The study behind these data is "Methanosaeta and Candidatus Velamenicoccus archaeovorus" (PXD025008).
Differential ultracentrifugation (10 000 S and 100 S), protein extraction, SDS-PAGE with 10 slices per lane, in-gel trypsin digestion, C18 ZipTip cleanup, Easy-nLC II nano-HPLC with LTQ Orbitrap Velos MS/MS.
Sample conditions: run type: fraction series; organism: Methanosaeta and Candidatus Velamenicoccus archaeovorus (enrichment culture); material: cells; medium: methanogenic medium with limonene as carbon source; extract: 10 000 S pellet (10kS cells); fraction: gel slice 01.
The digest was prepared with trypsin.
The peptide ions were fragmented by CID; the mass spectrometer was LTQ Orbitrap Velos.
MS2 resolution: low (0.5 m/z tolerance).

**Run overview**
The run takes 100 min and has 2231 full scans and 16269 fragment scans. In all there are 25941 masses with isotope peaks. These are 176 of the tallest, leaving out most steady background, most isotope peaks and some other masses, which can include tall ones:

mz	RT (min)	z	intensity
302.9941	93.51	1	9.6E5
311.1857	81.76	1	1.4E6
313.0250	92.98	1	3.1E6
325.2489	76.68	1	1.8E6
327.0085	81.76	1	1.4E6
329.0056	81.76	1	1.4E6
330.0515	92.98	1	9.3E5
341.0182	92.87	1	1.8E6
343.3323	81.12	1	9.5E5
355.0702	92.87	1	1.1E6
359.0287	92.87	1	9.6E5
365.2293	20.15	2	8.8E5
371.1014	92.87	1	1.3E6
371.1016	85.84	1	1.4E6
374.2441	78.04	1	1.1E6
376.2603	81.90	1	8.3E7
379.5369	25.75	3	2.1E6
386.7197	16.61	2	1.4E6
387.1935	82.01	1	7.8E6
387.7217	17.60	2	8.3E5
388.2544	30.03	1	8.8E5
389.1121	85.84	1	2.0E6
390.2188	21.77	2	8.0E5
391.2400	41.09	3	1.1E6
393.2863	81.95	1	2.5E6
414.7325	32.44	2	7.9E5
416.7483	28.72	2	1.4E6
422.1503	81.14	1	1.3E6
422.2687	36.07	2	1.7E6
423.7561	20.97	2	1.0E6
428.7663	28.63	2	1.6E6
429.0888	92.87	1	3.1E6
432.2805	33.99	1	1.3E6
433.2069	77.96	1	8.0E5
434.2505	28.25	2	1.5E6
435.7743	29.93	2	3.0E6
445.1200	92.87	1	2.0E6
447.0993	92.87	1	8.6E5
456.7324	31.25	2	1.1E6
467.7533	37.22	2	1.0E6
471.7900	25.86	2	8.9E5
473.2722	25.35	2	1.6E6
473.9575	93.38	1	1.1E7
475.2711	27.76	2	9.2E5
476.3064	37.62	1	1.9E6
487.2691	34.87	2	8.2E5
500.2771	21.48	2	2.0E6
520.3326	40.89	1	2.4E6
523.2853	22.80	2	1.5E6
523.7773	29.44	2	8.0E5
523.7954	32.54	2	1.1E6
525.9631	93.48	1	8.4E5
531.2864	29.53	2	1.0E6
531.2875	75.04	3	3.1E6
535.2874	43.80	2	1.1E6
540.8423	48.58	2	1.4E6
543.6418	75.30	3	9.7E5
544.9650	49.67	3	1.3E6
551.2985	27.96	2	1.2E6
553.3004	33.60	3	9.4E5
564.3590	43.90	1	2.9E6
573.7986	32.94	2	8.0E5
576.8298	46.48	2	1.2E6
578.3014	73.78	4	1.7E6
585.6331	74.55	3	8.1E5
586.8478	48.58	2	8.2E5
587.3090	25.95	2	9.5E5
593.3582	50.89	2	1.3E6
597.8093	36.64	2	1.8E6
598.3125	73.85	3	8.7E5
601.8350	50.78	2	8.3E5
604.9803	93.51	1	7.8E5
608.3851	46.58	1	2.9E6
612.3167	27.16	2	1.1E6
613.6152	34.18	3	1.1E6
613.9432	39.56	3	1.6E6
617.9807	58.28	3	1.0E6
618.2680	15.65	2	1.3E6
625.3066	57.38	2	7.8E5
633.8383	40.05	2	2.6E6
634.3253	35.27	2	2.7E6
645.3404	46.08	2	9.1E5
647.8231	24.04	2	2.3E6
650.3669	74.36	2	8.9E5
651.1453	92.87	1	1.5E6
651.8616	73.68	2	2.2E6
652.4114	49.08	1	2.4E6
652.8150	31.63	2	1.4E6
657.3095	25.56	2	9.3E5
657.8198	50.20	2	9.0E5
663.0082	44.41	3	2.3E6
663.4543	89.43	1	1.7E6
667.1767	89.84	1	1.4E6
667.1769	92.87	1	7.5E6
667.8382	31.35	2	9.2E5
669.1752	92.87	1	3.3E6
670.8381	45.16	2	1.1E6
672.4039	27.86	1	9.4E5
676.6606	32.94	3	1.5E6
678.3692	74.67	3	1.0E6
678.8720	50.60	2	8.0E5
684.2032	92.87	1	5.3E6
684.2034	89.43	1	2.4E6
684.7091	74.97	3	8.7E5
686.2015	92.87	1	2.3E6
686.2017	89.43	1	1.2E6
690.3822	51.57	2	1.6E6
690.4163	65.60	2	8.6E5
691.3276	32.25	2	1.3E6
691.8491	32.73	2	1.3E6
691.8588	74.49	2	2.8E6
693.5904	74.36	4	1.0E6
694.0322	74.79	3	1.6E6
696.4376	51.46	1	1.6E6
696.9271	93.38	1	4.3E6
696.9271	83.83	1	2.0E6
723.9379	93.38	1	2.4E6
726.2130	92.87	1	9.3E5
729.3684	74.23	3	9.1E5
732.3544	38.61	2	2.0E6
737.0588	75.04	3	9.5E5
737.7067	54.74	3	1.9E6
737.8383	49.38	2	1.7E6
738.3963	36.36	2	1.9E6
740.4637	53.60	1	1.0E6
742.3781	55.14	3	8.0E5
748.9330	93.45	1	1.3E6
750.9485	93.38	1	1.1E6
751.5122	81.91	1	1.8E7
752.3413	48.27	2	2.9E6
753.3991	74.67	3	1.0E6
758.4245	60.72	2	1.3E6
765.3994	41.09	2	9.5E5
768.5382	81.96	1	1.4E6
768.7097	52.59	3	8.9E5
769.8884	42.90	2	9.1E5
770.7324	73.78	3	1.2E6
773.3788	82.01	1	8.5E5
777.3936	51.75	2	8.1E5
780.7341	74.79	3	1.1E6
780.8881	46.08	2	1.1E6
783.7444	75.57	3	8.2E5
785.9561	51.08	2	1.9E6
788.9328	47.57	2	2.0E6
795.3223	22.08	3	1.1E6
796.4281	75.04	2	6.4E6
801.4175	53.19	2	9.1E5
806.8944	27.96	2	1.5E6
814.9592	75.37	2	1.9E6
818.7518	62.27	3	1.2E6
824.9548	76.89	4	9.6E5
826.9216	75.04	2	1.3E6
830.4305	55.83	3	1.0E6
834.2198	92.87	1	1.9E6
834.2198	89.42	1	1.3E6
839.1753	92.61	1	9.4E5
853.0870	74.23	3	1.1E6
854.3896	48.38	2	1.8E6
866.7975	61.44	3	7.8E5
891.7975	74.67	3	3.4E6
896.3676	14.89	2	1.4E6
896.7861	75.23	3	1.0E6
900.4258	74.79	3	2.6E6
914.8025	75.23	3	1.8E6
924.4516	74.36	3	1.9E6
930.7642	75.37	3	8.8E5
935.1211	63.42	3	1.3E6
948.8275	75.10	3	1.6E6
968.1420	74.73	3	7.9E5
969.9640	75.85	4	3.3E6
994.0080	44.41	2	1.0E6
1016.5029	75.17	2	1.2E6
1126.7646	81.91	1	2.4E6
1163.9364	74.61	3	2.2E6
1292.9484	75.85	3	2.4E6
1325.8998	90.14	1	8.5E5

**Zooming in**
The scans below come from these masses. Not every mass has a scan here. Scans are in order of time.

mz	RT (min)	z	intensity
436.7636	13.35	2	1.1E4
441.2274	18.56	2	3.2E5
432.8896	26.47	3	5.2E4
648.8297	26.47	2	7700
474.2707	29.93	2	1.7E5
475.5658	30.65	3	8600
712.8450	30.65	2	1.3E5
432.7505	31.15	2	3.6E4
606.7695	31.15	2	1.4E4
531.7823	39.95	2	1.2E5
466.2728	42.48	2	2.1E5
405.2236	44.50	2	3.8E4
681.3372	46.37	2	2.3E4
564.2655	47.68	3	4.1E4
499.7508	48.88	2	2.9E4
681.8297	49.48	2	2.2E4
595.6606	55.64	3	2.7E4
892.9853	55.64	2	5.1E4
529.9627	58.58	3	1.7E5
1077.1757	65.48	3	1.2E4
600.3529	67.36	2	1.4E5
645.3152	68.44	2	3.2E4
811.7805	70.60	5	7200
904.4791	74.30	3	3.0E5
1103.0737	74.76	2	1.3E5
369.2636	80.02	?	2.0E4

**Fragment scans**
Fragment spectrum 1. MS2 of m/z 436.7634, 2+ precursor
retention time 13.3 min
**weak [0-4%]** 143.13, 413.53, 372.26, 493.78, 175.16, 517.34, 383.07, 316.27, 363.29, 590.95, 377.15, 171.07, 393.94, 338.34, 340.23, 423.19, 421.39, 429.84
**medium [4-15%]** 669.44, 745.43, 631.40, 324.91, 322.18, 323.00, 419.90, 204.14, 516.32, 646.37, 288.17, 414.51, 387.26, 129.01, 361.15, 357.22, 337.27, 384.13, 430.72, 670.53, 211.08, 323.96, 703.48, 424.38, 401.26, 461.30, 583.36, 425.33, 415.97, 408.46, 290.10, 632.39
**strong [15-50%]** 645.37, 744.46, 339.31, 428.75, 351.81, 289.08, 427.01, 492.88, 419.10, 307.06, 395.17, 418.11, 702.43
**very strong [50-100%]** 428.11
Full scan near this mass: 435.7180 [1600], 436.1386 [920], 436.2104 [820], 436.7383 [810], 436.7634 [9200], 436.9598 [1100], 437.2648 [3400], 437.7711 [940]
Best candidate: KVEEVIR (fairly confident)
Assignments: p-H2O++ 428.11, y5 645.37, y6 744.46, b3-H2O 339.31, y6 isotope 745.43, y4 516.32, y5 isotope 646.37, y2 288.17, y3 387.26, b3 357.22, b2-NH3 211.08, y1 175.16, y4 isotope 517.34

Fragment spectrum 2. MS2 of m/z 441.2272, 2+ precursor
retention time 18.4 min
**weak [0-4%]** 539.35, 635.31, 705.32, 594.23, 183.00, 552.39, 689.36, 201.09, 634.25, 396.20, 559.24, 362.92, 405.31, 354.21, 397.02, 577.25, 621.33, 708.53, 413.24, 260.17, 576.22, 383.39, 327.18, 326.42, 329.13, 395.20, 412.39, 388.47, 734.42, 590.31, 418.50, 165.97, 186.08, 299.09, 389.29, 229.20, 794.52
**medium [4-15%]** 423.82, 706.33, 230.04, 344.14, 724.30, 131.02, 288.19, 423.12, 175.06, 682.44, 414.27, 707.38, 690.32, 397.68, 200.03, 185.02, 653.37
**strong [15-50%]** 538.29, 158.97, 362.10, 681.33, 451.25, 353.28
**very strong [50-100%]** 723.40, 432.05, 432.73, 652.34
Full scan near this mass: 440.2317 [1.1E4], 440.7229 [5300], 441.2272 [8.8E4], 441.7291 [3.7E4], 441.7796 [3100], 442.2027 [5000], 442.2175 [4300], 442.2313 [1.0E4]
Best candidate: SAANSYLR (confident)
Assignments: y6 723.40, p-H2O++ 432.05, y5 652.34, y4 538.29, b2 158.97, y6++ 362.10, y3 451.25, y6-H2O++ 353.28, y6-NH3 706.33, b3 230.04, b4 344.14, y6 isotope 724.30, a2 131.02, y2 288.19, y1 175.06, b5-NH3 414.27, b7-NH3 690.32, y7++ 397.68, y5 isotope 653.37, y4 isotope 539.35, y5-NH3 635.31, y6-H2O 705.32, b6 594.23, b7-H2O 689.36, y5-H2O 634.25

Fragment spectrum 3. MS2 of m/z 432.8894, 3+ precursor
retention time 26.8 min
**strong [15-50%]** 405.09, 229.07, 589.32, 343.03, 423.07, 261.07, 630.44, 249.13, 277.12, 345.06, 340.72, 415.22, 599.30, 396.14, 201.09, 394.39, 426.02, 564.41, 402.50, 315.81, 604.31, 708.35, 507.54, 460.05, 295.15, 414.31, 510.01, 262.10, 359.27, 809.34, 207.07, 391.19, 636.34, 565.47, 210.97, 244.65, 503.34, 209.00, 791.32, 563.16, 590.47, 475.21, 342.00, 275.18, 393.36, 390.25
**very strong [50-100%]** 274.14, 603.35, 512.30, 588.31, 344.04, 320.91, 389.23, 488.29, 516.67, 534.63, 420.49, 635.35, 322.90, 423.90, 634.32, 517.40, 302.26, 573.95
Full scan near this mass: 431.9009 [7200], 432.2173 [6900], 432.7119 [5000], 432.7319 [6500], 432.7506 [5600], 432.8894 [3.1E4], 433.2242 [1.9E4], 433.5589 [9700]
Best candidate: VEGHGDITVDVR (confident)
Assignments: y2 274.14, b10++ 512.30, y3 389.23, y4 488.29, y10++ 534.63, b2 229.07, y5 589.32, y11++ 599.30, a2 201.09, b7 708.35, y5++ 295.15, b8 809.34, y4++ 244.65, b10-H2O++ 503.34, b8-H2O 791.32, y5 isotope 590.47, y3 isotope 390.25

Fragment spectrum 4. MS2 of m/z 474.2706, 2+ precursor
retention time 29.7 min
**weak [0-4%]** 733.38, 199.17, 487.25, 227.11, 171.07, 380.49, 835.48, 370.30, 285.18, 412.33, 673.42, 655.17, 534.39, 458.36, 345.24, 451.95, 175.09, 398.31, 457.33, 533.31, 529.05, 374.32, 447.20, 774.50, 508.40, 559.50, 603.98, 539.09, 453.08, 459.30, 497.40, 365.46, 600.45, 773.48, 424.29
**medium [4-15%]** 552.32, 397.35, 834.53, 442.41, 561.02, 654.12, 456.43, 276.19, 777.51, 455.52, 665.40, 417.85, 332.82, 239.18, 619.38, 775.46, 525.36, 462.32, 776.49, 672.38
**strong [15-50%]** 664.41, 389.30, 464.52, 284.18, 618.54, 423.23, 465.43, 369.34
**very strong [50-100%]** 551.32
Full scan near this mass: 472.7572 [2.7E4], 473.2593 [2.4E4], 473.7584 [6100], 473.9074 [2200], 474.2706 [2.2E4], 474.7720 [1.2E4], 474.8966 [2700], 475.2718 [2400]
Best candidate: LGLIQM[Oxidation]TR (confident)
Assignments: y4 551.32, y5 664.41, y6++ 389.30, b3 284.18, y3 423.23, a4 369.34, y4 isotope 552.32, b4 397.35, y7 834.53, y2 276.19, y6 777.51, y5 isotope 665.40, y7++ 417.85, y5++ 332.82, b5 525.36, b6 672.38, b2 171.07, y7 isotope 835.48, b6 isotope 673.42, y1 175.09, b4 isotope 398.31, y4-H2O 533.31, b7 773.48, y3 isotope 424.29

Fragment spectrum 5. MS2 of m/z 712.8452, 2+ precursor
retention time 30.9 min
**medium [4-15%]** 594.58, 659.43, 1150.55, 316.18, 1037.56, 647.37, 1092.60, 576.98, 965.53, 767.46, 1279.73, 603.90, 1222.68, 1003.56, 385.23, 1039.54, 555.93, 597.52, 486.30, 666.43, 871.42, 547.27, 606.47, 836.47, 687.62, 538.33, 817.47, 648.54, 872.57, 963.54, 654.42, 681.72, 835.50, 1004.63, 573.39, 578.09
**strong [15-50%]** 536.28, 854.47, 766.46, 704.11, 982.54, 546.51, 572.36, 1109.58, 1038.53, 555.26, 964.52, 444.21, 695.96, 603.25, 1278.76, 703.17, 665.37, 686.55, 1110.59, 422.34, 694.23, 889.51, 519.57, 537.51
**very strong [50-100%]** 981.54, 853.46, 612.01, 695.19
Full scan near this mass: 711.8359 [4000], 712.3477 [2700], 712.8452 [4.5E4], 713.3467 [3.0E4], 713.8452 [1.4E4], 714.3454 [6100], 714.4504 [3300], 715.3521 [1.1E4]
Best candidate: MALQQSTENFQK (confident)
Assignments: y8 981.54, y7 853.46, y10++ 612.01, y4 536.28, y7 isotope 854.47, y6 766.46, p-H2O++ 704.11, y8 isotope 982.54, y9-H2O++ 546.51, b5 572.36, y9 1109.58, b5-NH3 or y9++ 555.26, y8-NH3 964.52, b4 444.21, b11 1278.76, y5 665.37, y9 isotope 1110.59, y3 422.34, b8 889.51, b6 659.43, b10 1150.55, b3 316.18, y5-H2O or y11++ 647.37, y9-NH3 1092.60, y8-NH3 isotope 965.53, y6 isotope 767.46, b11 isotope 1279.73, y10 1222.68, b9 1003.56, y5 isotope 666.43, b8-H2O 871.42, y7-NH3 836.47, y8-H2O 963.54, y7-H2O 835.50, b9 isotope 1004.63, b5 isotope 573.39

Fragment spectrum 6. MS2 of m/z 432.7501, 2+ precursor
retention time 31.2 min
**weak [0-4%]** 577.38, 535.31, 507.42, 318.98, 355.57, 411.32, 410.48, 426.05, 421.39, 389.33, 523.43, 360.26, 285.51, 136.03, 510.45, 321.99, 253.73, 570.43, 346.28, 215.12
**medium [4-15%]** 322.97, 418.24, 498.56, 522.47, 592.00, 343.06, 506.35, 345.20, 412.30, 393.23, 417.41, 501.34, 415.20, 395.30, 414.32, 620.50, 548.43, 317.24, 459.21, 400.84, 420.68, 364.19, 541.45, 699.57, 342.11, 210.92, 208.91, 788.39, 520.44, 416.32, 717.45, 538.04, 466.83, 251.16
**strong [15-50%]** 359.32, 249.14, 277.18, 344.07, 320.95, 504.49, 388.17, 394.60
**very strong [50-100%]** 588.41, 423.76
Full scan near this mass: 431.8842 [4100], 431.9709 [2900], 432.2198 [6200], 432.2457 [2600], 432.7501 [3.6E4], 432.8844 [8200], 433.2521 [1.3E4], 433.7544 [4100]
Best candidate: YLSLAAAR (fairly confident)
Assignments: y6 588.41, p-H2O++ 423.76, a2 249.14, b2 277.18, y4 388.17, y5 501.34, b5 548.43, y3 317.24, b4-H2O 459.21, b3 364.19, y4 isotope 389.33, y6-H2O 570.43

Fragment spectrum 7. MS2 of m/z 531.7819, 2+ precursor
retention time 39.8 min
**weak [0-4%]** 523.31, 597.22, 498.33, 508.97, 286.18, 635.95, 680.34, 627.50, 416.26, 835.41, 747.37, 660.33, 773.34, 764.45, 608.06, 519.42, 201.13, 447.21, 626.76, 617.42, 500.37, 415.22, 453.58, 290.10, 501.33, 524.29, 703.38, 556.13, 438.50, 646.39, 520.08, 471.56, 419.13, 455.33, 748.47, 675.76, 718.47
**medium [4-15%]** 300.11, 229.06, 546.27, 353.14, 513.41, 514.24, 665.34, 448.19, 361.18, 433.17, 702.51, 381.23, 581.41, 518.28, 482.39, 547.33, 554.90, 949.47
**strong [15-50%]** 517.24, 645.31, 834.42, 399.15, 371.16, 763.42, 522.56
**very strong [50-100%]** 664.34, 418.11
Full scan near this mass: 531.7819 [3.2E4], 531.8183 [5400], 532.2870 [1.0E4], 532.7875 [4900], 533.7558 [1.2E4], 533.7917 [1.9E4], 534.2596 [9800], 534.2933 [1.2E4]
Best candidate: IDAVFVGADR (confident)
Assignments: y6 664.34, y4 418.11, y5 517.24, b6 645.31, y8 834.42, b4 399.15, a4 371.16, y7 763.42, p-H2O++ 522.56, b3 300.11, b2 229.06, b5 546.27, y6 isotope 665.34, y3 361.18, b4-H2O 381.23, b5 isotope 547.33, y9 949.47, y8 isotope 835.41, b8 773.34, y7 isotope 764.45, a2 201.13, y2 290.10, y4 isotope 419.13

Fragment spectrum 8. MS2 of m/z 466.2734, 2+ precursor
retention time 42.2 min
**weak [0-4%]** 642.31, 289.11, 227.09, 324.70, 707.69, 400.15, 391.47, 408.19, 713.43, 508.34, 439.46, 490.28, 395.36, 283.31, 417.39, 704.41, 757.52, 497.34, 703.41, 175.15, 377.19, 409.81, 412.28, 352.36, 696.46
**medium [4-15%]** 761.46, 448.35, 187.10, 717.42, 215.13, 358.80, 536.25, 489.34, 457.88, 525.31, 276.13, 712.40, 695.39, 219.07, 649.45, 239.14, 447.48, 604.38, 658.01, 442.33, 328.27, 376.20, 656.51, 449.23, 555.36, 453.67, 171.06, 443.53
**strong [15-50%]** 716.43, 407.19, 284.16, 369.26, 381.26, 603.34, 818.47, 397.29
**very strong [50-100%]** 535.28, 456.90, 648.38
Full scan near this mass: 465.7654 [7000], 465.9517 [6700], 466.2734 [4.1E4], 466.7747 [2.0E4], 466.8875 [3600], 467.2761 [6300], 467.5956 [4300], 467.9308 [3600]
Against scan 4, the neutral mass is about 15.99 Da lighter. Shared peaks include scan 4's b2, b3, b4, b5, y1 and y2. Shifted by that mass: scan 4's b6 to 656.51, b7 to 757.52, y3 to 407.19, y4 to 535.28, y5 to 648.38.
Best candidate: LGLIQMTR (confident)
Assignments: y4 535.28, p-H2O++ 456.90, y5 648.38, y3 407.19, b3 284.16, a4 369.26, y6++ 381.26, y7 818.47, b4 397.29, y6 761.46, y4 isotope 536.25, b5 525.31, y2 276.13, y5 isotope 649.45, b6 656.51, b2 171.06, y5++ 324.70, y3 isotope 408.19, b5-NH3 508.34, b7 757.52, a5 497.34, y1 175.15

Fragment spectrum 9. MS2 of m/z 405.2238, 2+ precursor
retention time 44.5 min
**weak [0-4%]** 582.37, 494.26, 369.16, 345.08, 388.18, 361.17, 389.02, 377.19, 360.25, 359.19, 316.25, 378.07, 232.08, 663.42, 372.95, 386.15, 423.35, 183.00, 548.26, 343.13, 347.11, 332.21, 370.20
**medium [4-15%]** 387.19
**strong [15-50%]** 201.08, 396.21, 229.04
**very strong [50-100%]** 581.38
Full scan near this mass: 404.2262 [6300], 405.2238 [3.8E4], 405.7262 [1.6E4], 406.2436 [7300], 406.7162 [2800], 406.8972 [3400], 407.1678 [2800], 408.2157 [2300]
Best candidate: DISAYLK (fairly confident)
Assignments: y5 581.38, a2 201.08, p-H2O++ 396.21, b2 229.04, b4 387.19, y5 isotope 582.37, y4 494.26, b4-H2O 369.16, b4 isotope 388.18

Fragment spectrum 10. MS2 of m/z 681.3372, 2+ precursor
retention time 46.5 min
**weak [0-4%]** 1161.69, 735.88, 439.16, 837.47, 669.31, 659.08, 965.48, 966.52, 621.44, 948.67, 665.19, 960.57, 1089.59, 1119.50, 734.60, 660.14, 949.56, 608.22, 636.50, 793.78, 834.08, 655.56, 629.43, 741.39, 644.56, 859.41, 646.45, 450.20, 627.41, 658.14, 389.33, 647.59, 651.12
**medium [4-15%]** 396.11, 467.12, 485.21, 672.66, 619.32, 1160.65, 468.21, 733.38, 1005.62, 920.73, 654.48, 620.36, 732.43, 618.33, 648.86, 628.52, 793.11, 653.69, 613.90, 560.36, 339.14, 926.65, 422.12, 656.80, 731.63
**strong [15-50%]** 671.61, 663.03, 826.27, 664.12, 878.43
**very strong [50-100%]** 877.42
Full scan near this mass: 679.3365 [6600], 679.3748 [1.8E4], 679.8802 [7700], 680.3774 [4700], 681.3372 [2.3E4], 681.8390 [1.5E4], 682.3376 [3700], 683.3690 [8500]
Best candidate: ELNGAPYDDLVR (fairly confident)
Assignments: y7 877.42, y7 isotope 878.43, b4-H2O 396.11, b5-H2O 467.12, b5 485.21, y9 1005.62, b3-H2O 339.14, y10 1119.50, y7-H2O 859.41

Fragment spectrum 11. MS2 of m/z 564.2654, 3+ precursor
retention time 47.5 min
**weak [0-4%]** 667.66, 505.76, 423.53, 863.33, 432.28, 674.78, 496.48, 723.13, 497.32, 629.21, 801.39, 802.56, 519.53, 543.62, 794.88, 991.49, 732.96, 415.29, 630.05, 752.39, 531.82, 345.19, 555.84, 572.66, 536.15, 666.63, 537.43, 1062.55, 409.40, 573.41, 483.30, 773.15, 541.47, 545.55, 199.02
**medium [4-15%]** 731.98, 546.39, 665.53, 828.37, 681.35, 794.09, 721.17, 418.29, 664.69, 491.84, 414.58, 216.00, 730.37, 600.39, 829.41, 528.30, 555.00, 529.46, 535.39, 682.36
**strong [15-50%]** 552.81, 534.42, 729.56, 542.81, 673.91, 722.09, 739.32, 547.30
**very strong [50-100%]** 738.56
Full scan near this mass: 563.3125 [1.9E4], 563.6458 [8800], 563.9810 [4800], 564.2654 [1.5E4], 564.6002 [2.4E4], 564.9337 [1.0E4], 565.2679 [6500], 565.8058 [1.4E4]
Best candidate: SQEFHAYFGNYISK (confident)
Assignments: y12++ 738.56, b9++ 534.42, b12++ or y12-H2O++ 729.56, y11++ 673.91, y7 828.37, y6 681.35, y11-H2O++ or b11-NH3++ 664.69, y7++ 414.58, y10++ 600.39, y7 isotope 829.41, y6 isotope 682.36, b8++ 505.76, b7 863.33, b7++ 432.28, b5 629.21, y8 991.49, y9++ 531.82, b3 345.19, y9 1062.55

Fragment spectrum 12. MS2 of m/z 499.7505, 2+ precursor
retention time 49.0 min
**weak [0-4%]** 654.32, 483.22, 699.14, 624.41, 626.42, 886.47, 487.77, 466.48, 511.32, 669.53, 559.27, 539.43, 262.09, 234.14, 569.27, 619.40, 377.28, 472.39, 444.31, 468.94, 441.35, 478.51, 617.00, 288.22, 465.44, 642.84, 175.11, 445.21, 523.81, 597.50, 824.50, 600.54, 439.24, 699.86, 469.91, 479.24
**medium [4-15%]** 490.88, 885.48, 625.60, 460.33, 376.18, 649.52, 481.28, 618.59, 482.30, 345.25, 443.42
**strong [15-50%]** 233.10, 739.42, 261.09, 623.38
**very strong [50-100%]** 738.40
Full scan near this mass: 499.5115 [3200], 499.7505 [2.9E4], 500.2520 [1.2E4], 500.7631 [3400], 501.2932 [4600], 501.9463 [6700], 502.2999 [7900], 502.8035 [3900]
Best candidate: LFDYDGLR (confident)
Assignments: y6 738.40, a2 233.10, y6 isotope 739.42, b2 261.09, y5 623.38, p-H2O++ 490.88, y7 885.48, y4 460.33, b3 376.18, y3 345.25, b5 654.32, y5 isotope 624.41, y7 isotope 886.47, a4 511.32, b3 isotope 377.28

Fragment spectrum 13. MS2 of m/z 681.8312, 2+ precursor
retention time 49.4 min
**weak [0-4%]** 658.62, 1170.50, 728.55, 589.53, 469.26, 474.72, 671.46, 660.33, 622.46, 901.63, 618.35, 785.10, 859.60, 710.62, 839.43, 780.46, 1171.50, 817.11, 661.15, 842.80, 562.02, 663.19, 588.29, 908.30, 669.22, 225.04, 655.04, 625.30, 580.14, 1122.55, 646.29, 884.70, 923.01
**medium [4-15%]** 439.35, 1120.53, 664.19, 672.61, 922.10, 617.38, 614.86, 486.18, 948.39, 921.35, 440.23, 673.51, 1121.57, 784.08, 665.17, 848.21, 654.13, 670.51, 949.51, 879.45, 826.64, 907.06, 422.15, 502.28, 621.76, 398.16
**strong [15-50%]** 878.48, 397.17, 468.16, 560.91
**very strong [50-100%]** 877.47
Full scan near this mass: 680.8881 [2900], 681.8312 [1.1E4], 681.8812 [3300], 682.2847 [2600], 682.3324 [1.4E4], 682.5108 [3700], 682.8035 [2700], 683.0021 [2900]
Best candidate: ELN[Deamidated]GAPYDDLVR (fairly confident)
Assignments: y7 877.47, y7 isotope 878.48, b4-H2O 397.17, b5-H2O 468.16, y10++ 560.91, y7++ 439.35, y10 1120.53, p-H2O++ 672.61, y5 617.38, b5 486.18, y8 948.39, y10 isotope 1121.57, y8 isotope 949.51, y4 502.28, b11-H2O 1170.50, y8++ 474.72, y5 isotope 618.35, y6 780.46, b2-H2O 225.04

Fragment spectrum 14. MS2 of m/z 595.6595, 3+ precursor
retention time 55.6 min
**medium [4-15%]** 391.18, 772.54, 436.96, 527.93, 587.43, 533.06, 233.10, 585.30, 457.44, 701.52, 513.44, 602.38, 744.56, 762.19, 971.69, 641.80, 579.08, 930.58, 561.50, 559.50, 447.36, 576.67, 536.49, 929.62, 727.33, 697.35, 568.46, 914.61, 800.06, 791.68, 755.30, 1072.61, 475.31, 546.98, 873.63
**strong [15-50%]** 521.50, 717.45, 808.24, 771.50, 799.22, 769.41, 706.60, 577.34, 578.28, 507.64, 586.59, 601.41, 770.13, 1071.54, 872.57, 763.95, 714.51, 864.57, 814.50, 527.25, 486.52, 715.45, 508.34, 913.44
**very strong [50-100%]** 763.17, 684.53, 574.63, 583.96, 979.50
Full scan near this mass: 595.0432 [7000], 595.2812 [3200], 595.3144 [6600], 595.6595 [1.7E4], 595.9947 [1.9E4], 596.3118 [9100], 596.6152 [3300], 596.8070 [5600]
Best candidate: GISESQIVVTGIPLDEK (confident)
Assignments: y15++ 808.24, y7 771.50, y5 601.41, y8 872.57, y6 714.51, y16++ 864.57, b8 814.50, y9++ 486.52, y3 391.18, y7 isotope 772.54, y8++ 436.96, b6-NH3 585.30, b9++ 457.44, y9 971.69, y8 isotope 873.63

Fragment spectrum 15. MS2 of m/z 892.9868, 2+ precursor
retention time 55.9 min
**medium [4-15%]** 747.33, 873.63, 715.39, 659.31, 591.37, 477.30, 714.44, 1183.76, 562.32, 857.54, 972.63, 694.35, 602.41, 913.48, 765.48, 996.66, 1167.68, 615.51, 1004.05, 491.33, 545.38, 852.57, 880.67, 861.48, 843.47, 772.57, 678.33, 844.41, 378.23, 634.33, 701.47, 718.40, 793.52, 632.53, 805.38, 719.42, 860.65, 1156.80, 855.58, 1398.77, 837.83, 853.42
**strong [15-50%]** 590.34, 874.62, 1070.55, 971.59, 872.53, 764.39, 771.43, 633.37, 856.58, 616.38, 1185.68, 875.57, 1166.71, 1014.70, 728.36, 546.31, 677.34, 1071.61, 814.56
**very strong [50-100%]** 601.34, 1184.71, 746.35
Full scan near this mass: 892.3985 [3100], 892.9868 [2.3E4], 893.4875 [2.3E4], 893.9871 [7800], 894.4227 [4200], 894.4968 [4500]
The same neutral mass as scan 14, in a different charge state and at about the same time. Recurring here: scan 14's b8, y5, y6, y7, y8 and y9.
Best candidate: GISESQIVVTGIPLDEK (confident)
Assignments: y5 601.34, b12 1184.71, y10 1070.55, y9 971.59, y8 872.53, y14++ 764.39, y7 771.43, b12 isotope 1185.68, b12-H2O or y11-NH3 1166.71, b10 1014.70, b11 1071.61, b8 814.56, y8 isotope 873.63, b7 715.39, y9-H2O++ 477.30, y6 714.44, y11 1183.76, y9 isotope 972.63, b9 913.48, b10-H2O 996.66, y7 isotope 772.57, y13 1398.77

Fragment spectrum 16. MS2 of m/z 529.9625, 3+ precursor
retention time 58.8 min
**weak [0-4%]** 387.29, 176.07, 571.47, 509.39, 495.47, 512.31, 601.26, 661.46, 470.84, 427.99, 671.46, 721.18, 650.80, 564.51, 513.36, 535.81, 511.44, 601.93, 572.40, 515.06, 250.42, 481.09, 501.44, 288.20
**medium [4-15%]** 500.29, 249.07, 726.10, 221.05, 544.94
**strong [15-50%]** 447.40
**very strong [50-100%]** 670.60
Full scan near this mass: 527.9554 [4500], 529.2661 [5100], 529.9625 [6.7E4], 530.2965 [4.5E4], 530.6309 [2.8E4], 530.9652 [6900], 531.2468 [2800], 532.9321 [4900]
Best candidate: FTPDEAKDLAIVLR (confident)
Assignments: y12++ 670.60, y12+++ 447.40, b2 249.07, a2 221.05, b10++ 544.94, y3 387.29, y5 571.47, b9++ 509.39, b11++ 601.26, y5 isotope 572.40

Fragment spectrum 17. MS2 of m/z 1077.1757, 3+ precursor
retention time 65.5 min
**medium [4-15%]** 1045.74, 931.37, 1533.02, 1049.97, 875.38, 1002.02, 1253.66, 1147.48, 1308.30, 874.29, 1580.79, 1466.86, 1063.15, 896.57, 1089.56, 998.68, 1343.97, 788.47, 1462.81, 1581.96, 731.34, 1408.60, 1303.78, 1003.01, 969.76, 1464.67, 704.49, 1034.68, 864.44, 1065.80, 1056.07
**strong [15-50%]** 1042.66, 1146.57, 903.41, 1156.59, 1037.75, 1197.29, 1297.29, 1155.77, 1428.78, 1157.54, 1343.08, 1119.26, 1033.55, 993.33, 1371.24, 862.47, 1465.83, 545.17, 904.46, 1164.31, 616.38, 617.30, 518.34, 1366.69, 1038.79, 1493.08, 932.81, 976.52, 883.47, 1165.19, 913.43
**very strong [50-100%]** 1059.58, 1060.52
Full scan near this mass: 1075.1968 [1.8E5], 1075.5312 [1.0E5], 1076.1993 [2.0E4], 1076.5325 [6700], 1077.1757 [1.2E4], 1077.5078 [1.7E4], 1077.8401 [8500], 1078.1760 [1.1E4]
Best candidate: M[Oxidation]VQDFSLRYPLVDGQGNFGSVDGDAPAAMR (confident)
Assignments: b18++ 1042.66, y12 1146.57, y9 903.41, b9 1156.59, y21++ 1037.75, y23++ 1197.29, y25++ 1297.29, b9 isotope 1157.54, b25++ 1343.08, y22++ 1119.26, b18-H2O++ 1033.55, b12 1465.83, y9 isotope 904.46, b21++ 1164.31, y6 616.38, b11 1366.69, y19++ 932.81, b8-NH3 976.52, b10 or y24++ 1253.66, y12 isotope 1147.48, b13 1580.79, b12 isotope 1466.86, y11 1089.56, y8 788.47, b28++ 1462.81, b13 isotope 1581.96, y7 731.34, y15 1464.67, y14++ 704.49

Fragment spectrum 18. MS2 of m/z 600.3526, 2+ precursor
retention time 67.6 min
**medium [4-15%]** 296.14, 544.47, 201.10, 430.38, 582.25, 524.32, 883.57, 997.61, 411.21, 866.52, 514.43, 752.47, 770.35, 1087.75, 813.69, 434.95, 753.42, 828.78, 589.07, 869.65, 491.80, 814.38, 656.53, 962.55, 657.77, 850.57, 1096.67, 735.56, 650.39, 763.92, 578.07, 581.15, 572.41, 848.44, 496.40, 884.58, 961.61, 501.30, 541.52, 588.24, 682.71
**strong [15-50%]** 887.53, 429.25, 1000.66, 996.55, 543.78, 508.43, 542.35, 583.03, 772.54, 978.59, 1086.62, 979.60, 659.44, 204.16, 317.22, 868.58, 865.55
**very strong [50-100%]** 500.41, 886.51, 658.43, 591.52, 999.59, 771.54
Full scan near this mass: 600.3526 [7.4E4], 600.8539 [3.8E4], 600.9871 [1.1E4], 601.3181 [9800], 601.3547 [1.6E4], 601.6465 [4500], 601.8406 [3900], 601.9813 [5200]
Best candidate: LSLDINNLLGK (confident)
Assignments: y9++ 500.41, y8 886.51, y6 658.43, p-H2O++ 591.52, y9 999.59, y7 771.54, y8 isotope 887.53, b4 429.25, y9 isotope 1000.66, b9 996.55, y10++ 543.78, b5 542.35, y7 isotope 772.54, b9-H2O 978.59, y10 1086.62, y6 isotope 659.44, y2 204.16, y3 317.22, y8-H2O 868.58, b8-H2O 865.55, b3-H2O 296.14, y5 544.47, b2 201.10, b5-H2O 524.32, b8 883.57, b9 isotope 997.61, b4-H2O 411.21, a5 514.43, b7-H2O 752.47, b7 770.35, y10 isotope 1087.75, y8-H2O isotope 869.65, b6 656.53, b8 isotope 884.58

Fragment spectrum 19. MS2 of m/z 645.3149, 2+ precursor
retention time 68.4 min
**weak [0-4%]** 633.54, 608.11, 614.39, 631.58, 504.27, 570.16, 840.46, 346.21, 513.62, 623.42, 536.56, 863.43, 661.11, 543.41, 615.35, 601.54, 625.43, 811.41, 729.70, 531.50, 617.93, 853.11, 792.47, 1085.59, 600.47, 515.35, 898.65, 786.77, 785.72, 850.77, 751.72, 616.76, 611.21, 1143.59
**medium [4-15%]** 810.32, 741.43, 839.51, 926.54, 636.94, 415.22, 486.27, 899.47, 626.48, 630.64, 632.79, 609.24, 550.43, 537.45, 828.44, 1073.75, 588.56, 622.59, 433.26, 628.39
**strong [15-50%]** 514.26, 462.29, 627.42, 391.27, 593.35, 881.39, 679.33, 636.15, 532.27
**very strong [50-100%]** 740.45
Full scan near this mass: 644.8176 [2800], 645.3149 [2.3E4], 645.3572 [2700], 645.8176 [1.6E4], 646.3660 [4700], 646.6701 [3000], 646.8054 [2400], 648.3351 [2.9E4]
Best candidate: ESFSVFMAPFK (confident)
Assignments: y6 740.45, y4 462.29, y3 391.27, y5 593.35, b8-H2O 881.39, b6-H2O 679.33, p-H2O++ 636.15, b5-H2O 532.27, b7-H2O 810.32, y6 isotope 741.43, y7 839.51, y8 926.54, b8 899.47, b5 550.43, b7 828.44, b4-H2O 433.26, y7 isotope 840.46, b3-H2O 346.21, b7-H2O isotope 811.41

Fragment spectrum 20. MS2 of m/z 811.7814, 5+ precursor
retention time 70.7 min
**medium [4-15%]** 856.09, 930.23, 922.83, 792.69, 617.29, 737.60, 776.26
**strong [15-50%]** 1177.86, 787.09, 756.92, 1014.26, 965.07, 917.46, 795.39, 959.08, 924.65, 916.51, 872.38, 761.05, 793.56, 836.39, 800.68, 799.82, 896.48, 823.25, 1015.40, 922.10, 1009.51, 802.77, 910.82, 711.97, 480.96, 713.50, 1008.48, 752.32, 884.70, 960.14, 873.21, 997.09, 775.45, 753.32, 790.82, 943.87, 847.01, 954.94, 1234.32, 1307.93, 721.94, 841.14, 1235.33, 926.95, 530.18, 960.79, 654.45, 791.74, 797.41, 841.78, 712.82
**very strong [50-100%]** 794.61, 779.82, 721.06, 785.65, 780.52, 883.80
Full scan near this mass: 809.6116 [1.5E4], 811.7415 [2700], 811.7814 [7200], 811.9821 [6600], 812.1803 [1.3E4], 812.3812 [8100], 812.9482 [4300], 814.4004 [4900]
Best candidate: NYHAWDPMFENQTNGHIINALFPQSNAHNIDLM[Oxidation]GK at M+1 (leaning); NYHAWDPMFENQTN[Deamidated]GHIINALFPQSNAHNIDLM[Oxidation]GK (doubtful)
Either deamidation, or the instrument picked a heavier isotope.
Assignments (first sequence): y24+++ 883.80, b20++ 1177.86, b6 787.09, y9 1014.26, y9 isotope 1015.40, b21++ 1234.32, b22++ or y34-H2O+++ 1307.93, y23+++ 841.14

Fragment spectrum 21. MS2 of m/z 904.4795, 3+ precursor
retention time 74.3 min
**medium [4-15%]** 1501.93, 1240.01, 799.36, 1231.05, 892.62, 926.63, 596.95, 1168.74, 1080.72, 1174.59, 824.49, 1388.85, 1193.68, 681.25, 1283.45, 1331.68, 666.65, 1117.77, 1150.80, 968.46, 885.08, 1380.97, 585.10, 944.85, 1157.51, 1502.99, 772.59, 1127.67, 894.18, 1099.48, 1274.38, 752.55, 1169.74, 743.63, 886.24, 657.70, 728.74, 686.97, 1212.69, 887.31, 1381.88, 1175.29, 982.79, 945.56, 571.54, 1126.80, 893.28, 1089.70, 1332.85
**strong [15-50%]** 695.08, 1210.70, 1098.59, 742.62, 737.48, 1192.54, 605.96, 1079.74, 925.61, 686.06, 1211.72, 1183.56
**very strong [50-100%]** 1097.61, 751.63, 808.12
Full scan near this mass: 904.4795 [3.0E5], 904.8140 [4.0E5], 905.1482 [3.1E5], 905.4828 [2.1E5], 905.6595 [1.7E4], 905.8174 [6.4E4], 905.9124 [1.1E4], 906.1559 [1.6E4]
Best candidate: EGLVANRIDSLYGIIN[Deamidated]GTSNYLLSK (confident)
Assignments: y10 1097.61, b14++ 751.63, b15++ 808.12, b13++ 695.08, y11 1210.70, y10 isotope 1098.59, y6 737.48, y11++ 605.96, y8 925.61, b13-H2O++ 686.06, y11 isotope 1211.72, b22++ 1183.56, b14 1501.93, b23++ 1240.01, y8 isotope 926.63, b11 1168.74, y7 824.49, b13 1388.85, b12 1331.68, b12++ 666.65, b9 968.46, b17-H2O++ 885.08, b14 isotope 1502.99, y14++ 772.59, b17++ 894.18, b11 isotope 1169.74, b21++ 1126.80, b12 isotope 1332.85

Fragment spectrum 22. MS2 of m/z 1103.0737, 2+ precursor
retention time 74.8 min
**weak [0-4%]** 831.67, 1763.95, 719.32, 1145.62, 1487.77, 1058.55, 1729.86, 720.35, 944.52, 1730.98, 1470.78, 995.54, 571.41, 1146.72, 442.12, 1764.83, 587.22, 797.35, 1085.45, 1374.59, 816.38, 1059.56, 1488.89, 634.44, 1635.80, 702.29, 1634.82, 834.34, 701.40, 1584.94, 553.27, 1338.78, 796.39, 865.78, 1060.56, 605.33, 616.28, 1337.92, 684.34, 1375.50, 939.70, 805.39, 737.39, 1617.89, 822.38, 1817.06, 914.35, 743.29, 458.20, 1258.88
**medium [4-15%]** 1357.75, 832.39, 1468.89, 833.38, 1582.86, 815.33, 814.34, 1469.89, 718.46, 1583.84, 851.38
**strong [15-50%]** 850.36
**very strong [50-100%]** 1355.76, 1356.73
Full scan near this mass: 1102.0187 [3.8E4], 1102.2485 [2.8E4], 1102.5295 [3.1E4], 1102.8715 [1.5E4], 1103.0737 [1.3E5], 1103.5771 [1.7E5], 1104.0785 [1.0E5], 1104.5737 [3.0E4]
Best candidate: SETASFNIPLSNLIFEPTPK (confident)
Assignments: y12 1355.76, y12 isotope 1356.73, b8 850.36, b8-H2O 832.39, y13 1468.89, y14 1582.86, y7-NH3 814.34, y6 718.46, y14 isotope 1583.84, b8 isotope 851.38, b16 1763.95, y10 1145.62, b14 1487.77, y9 1058.55, y15 1729.86, y8 944.52, y15 isotope 1730.98, y5 571.41, y10 isotope 1146.72, y4 442.12, b16 isotope 1764.83, y9 isotope 1059.56, b14 isotope 1488.89, b15 isotope 1635.80, b15 1634.82

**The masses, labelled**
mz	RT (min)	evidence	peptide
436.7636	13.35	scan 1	KVEEVIR
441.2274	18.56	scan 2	SAANSYLR
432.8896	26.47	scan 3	VEGHGDITVDVR
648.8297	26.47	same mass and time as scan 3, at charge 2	VEGHGDITVDVR
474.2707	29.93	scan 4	LGLIQM[Oxidation]TR
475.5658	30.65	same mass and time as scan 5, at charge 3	MALQQSTENFQK
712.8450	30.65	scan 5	MALQQSTENFQK
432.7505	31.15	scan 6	YLSLAAAR
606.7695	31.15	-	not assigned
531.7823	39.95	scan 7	IDAVFVGADR
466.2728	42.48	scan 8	LGLIQMTR
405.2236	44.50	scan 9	DISAYLK
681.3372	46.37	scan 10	ELNGAPYDDLVR
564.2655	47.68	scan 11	SQEFHAYFGNYISK
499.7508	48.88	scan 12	LFDYDGLR
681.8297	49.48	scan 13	ELN[Deamidated]GAPYDDLVR
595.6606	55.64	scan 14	GISESQIVVTGIPLDEK
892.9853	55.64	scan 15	GISESQIVVTGIPLDEK
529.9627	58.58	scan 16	FTPDEAKDLAIVLR
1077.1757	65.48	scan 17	M[Oxidation]VQDFSLRYPLVDGQGNFGSVDGDAPAAMR
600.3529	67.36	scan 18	LSLDINNLLGK
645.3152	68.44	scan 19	ESFSVFMAPFK
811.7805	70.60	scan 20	NYHAWDPMFENQTNGHIINALFPQSNAHNIDLM[Oxidation]GK at M+1 (uncertain)
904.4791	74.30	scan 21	EGLVANRIDSLYGIIN[Deamidated]GTSNYLLSK
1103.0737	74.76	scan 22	SETASFNIPLSNLIFEPTPK
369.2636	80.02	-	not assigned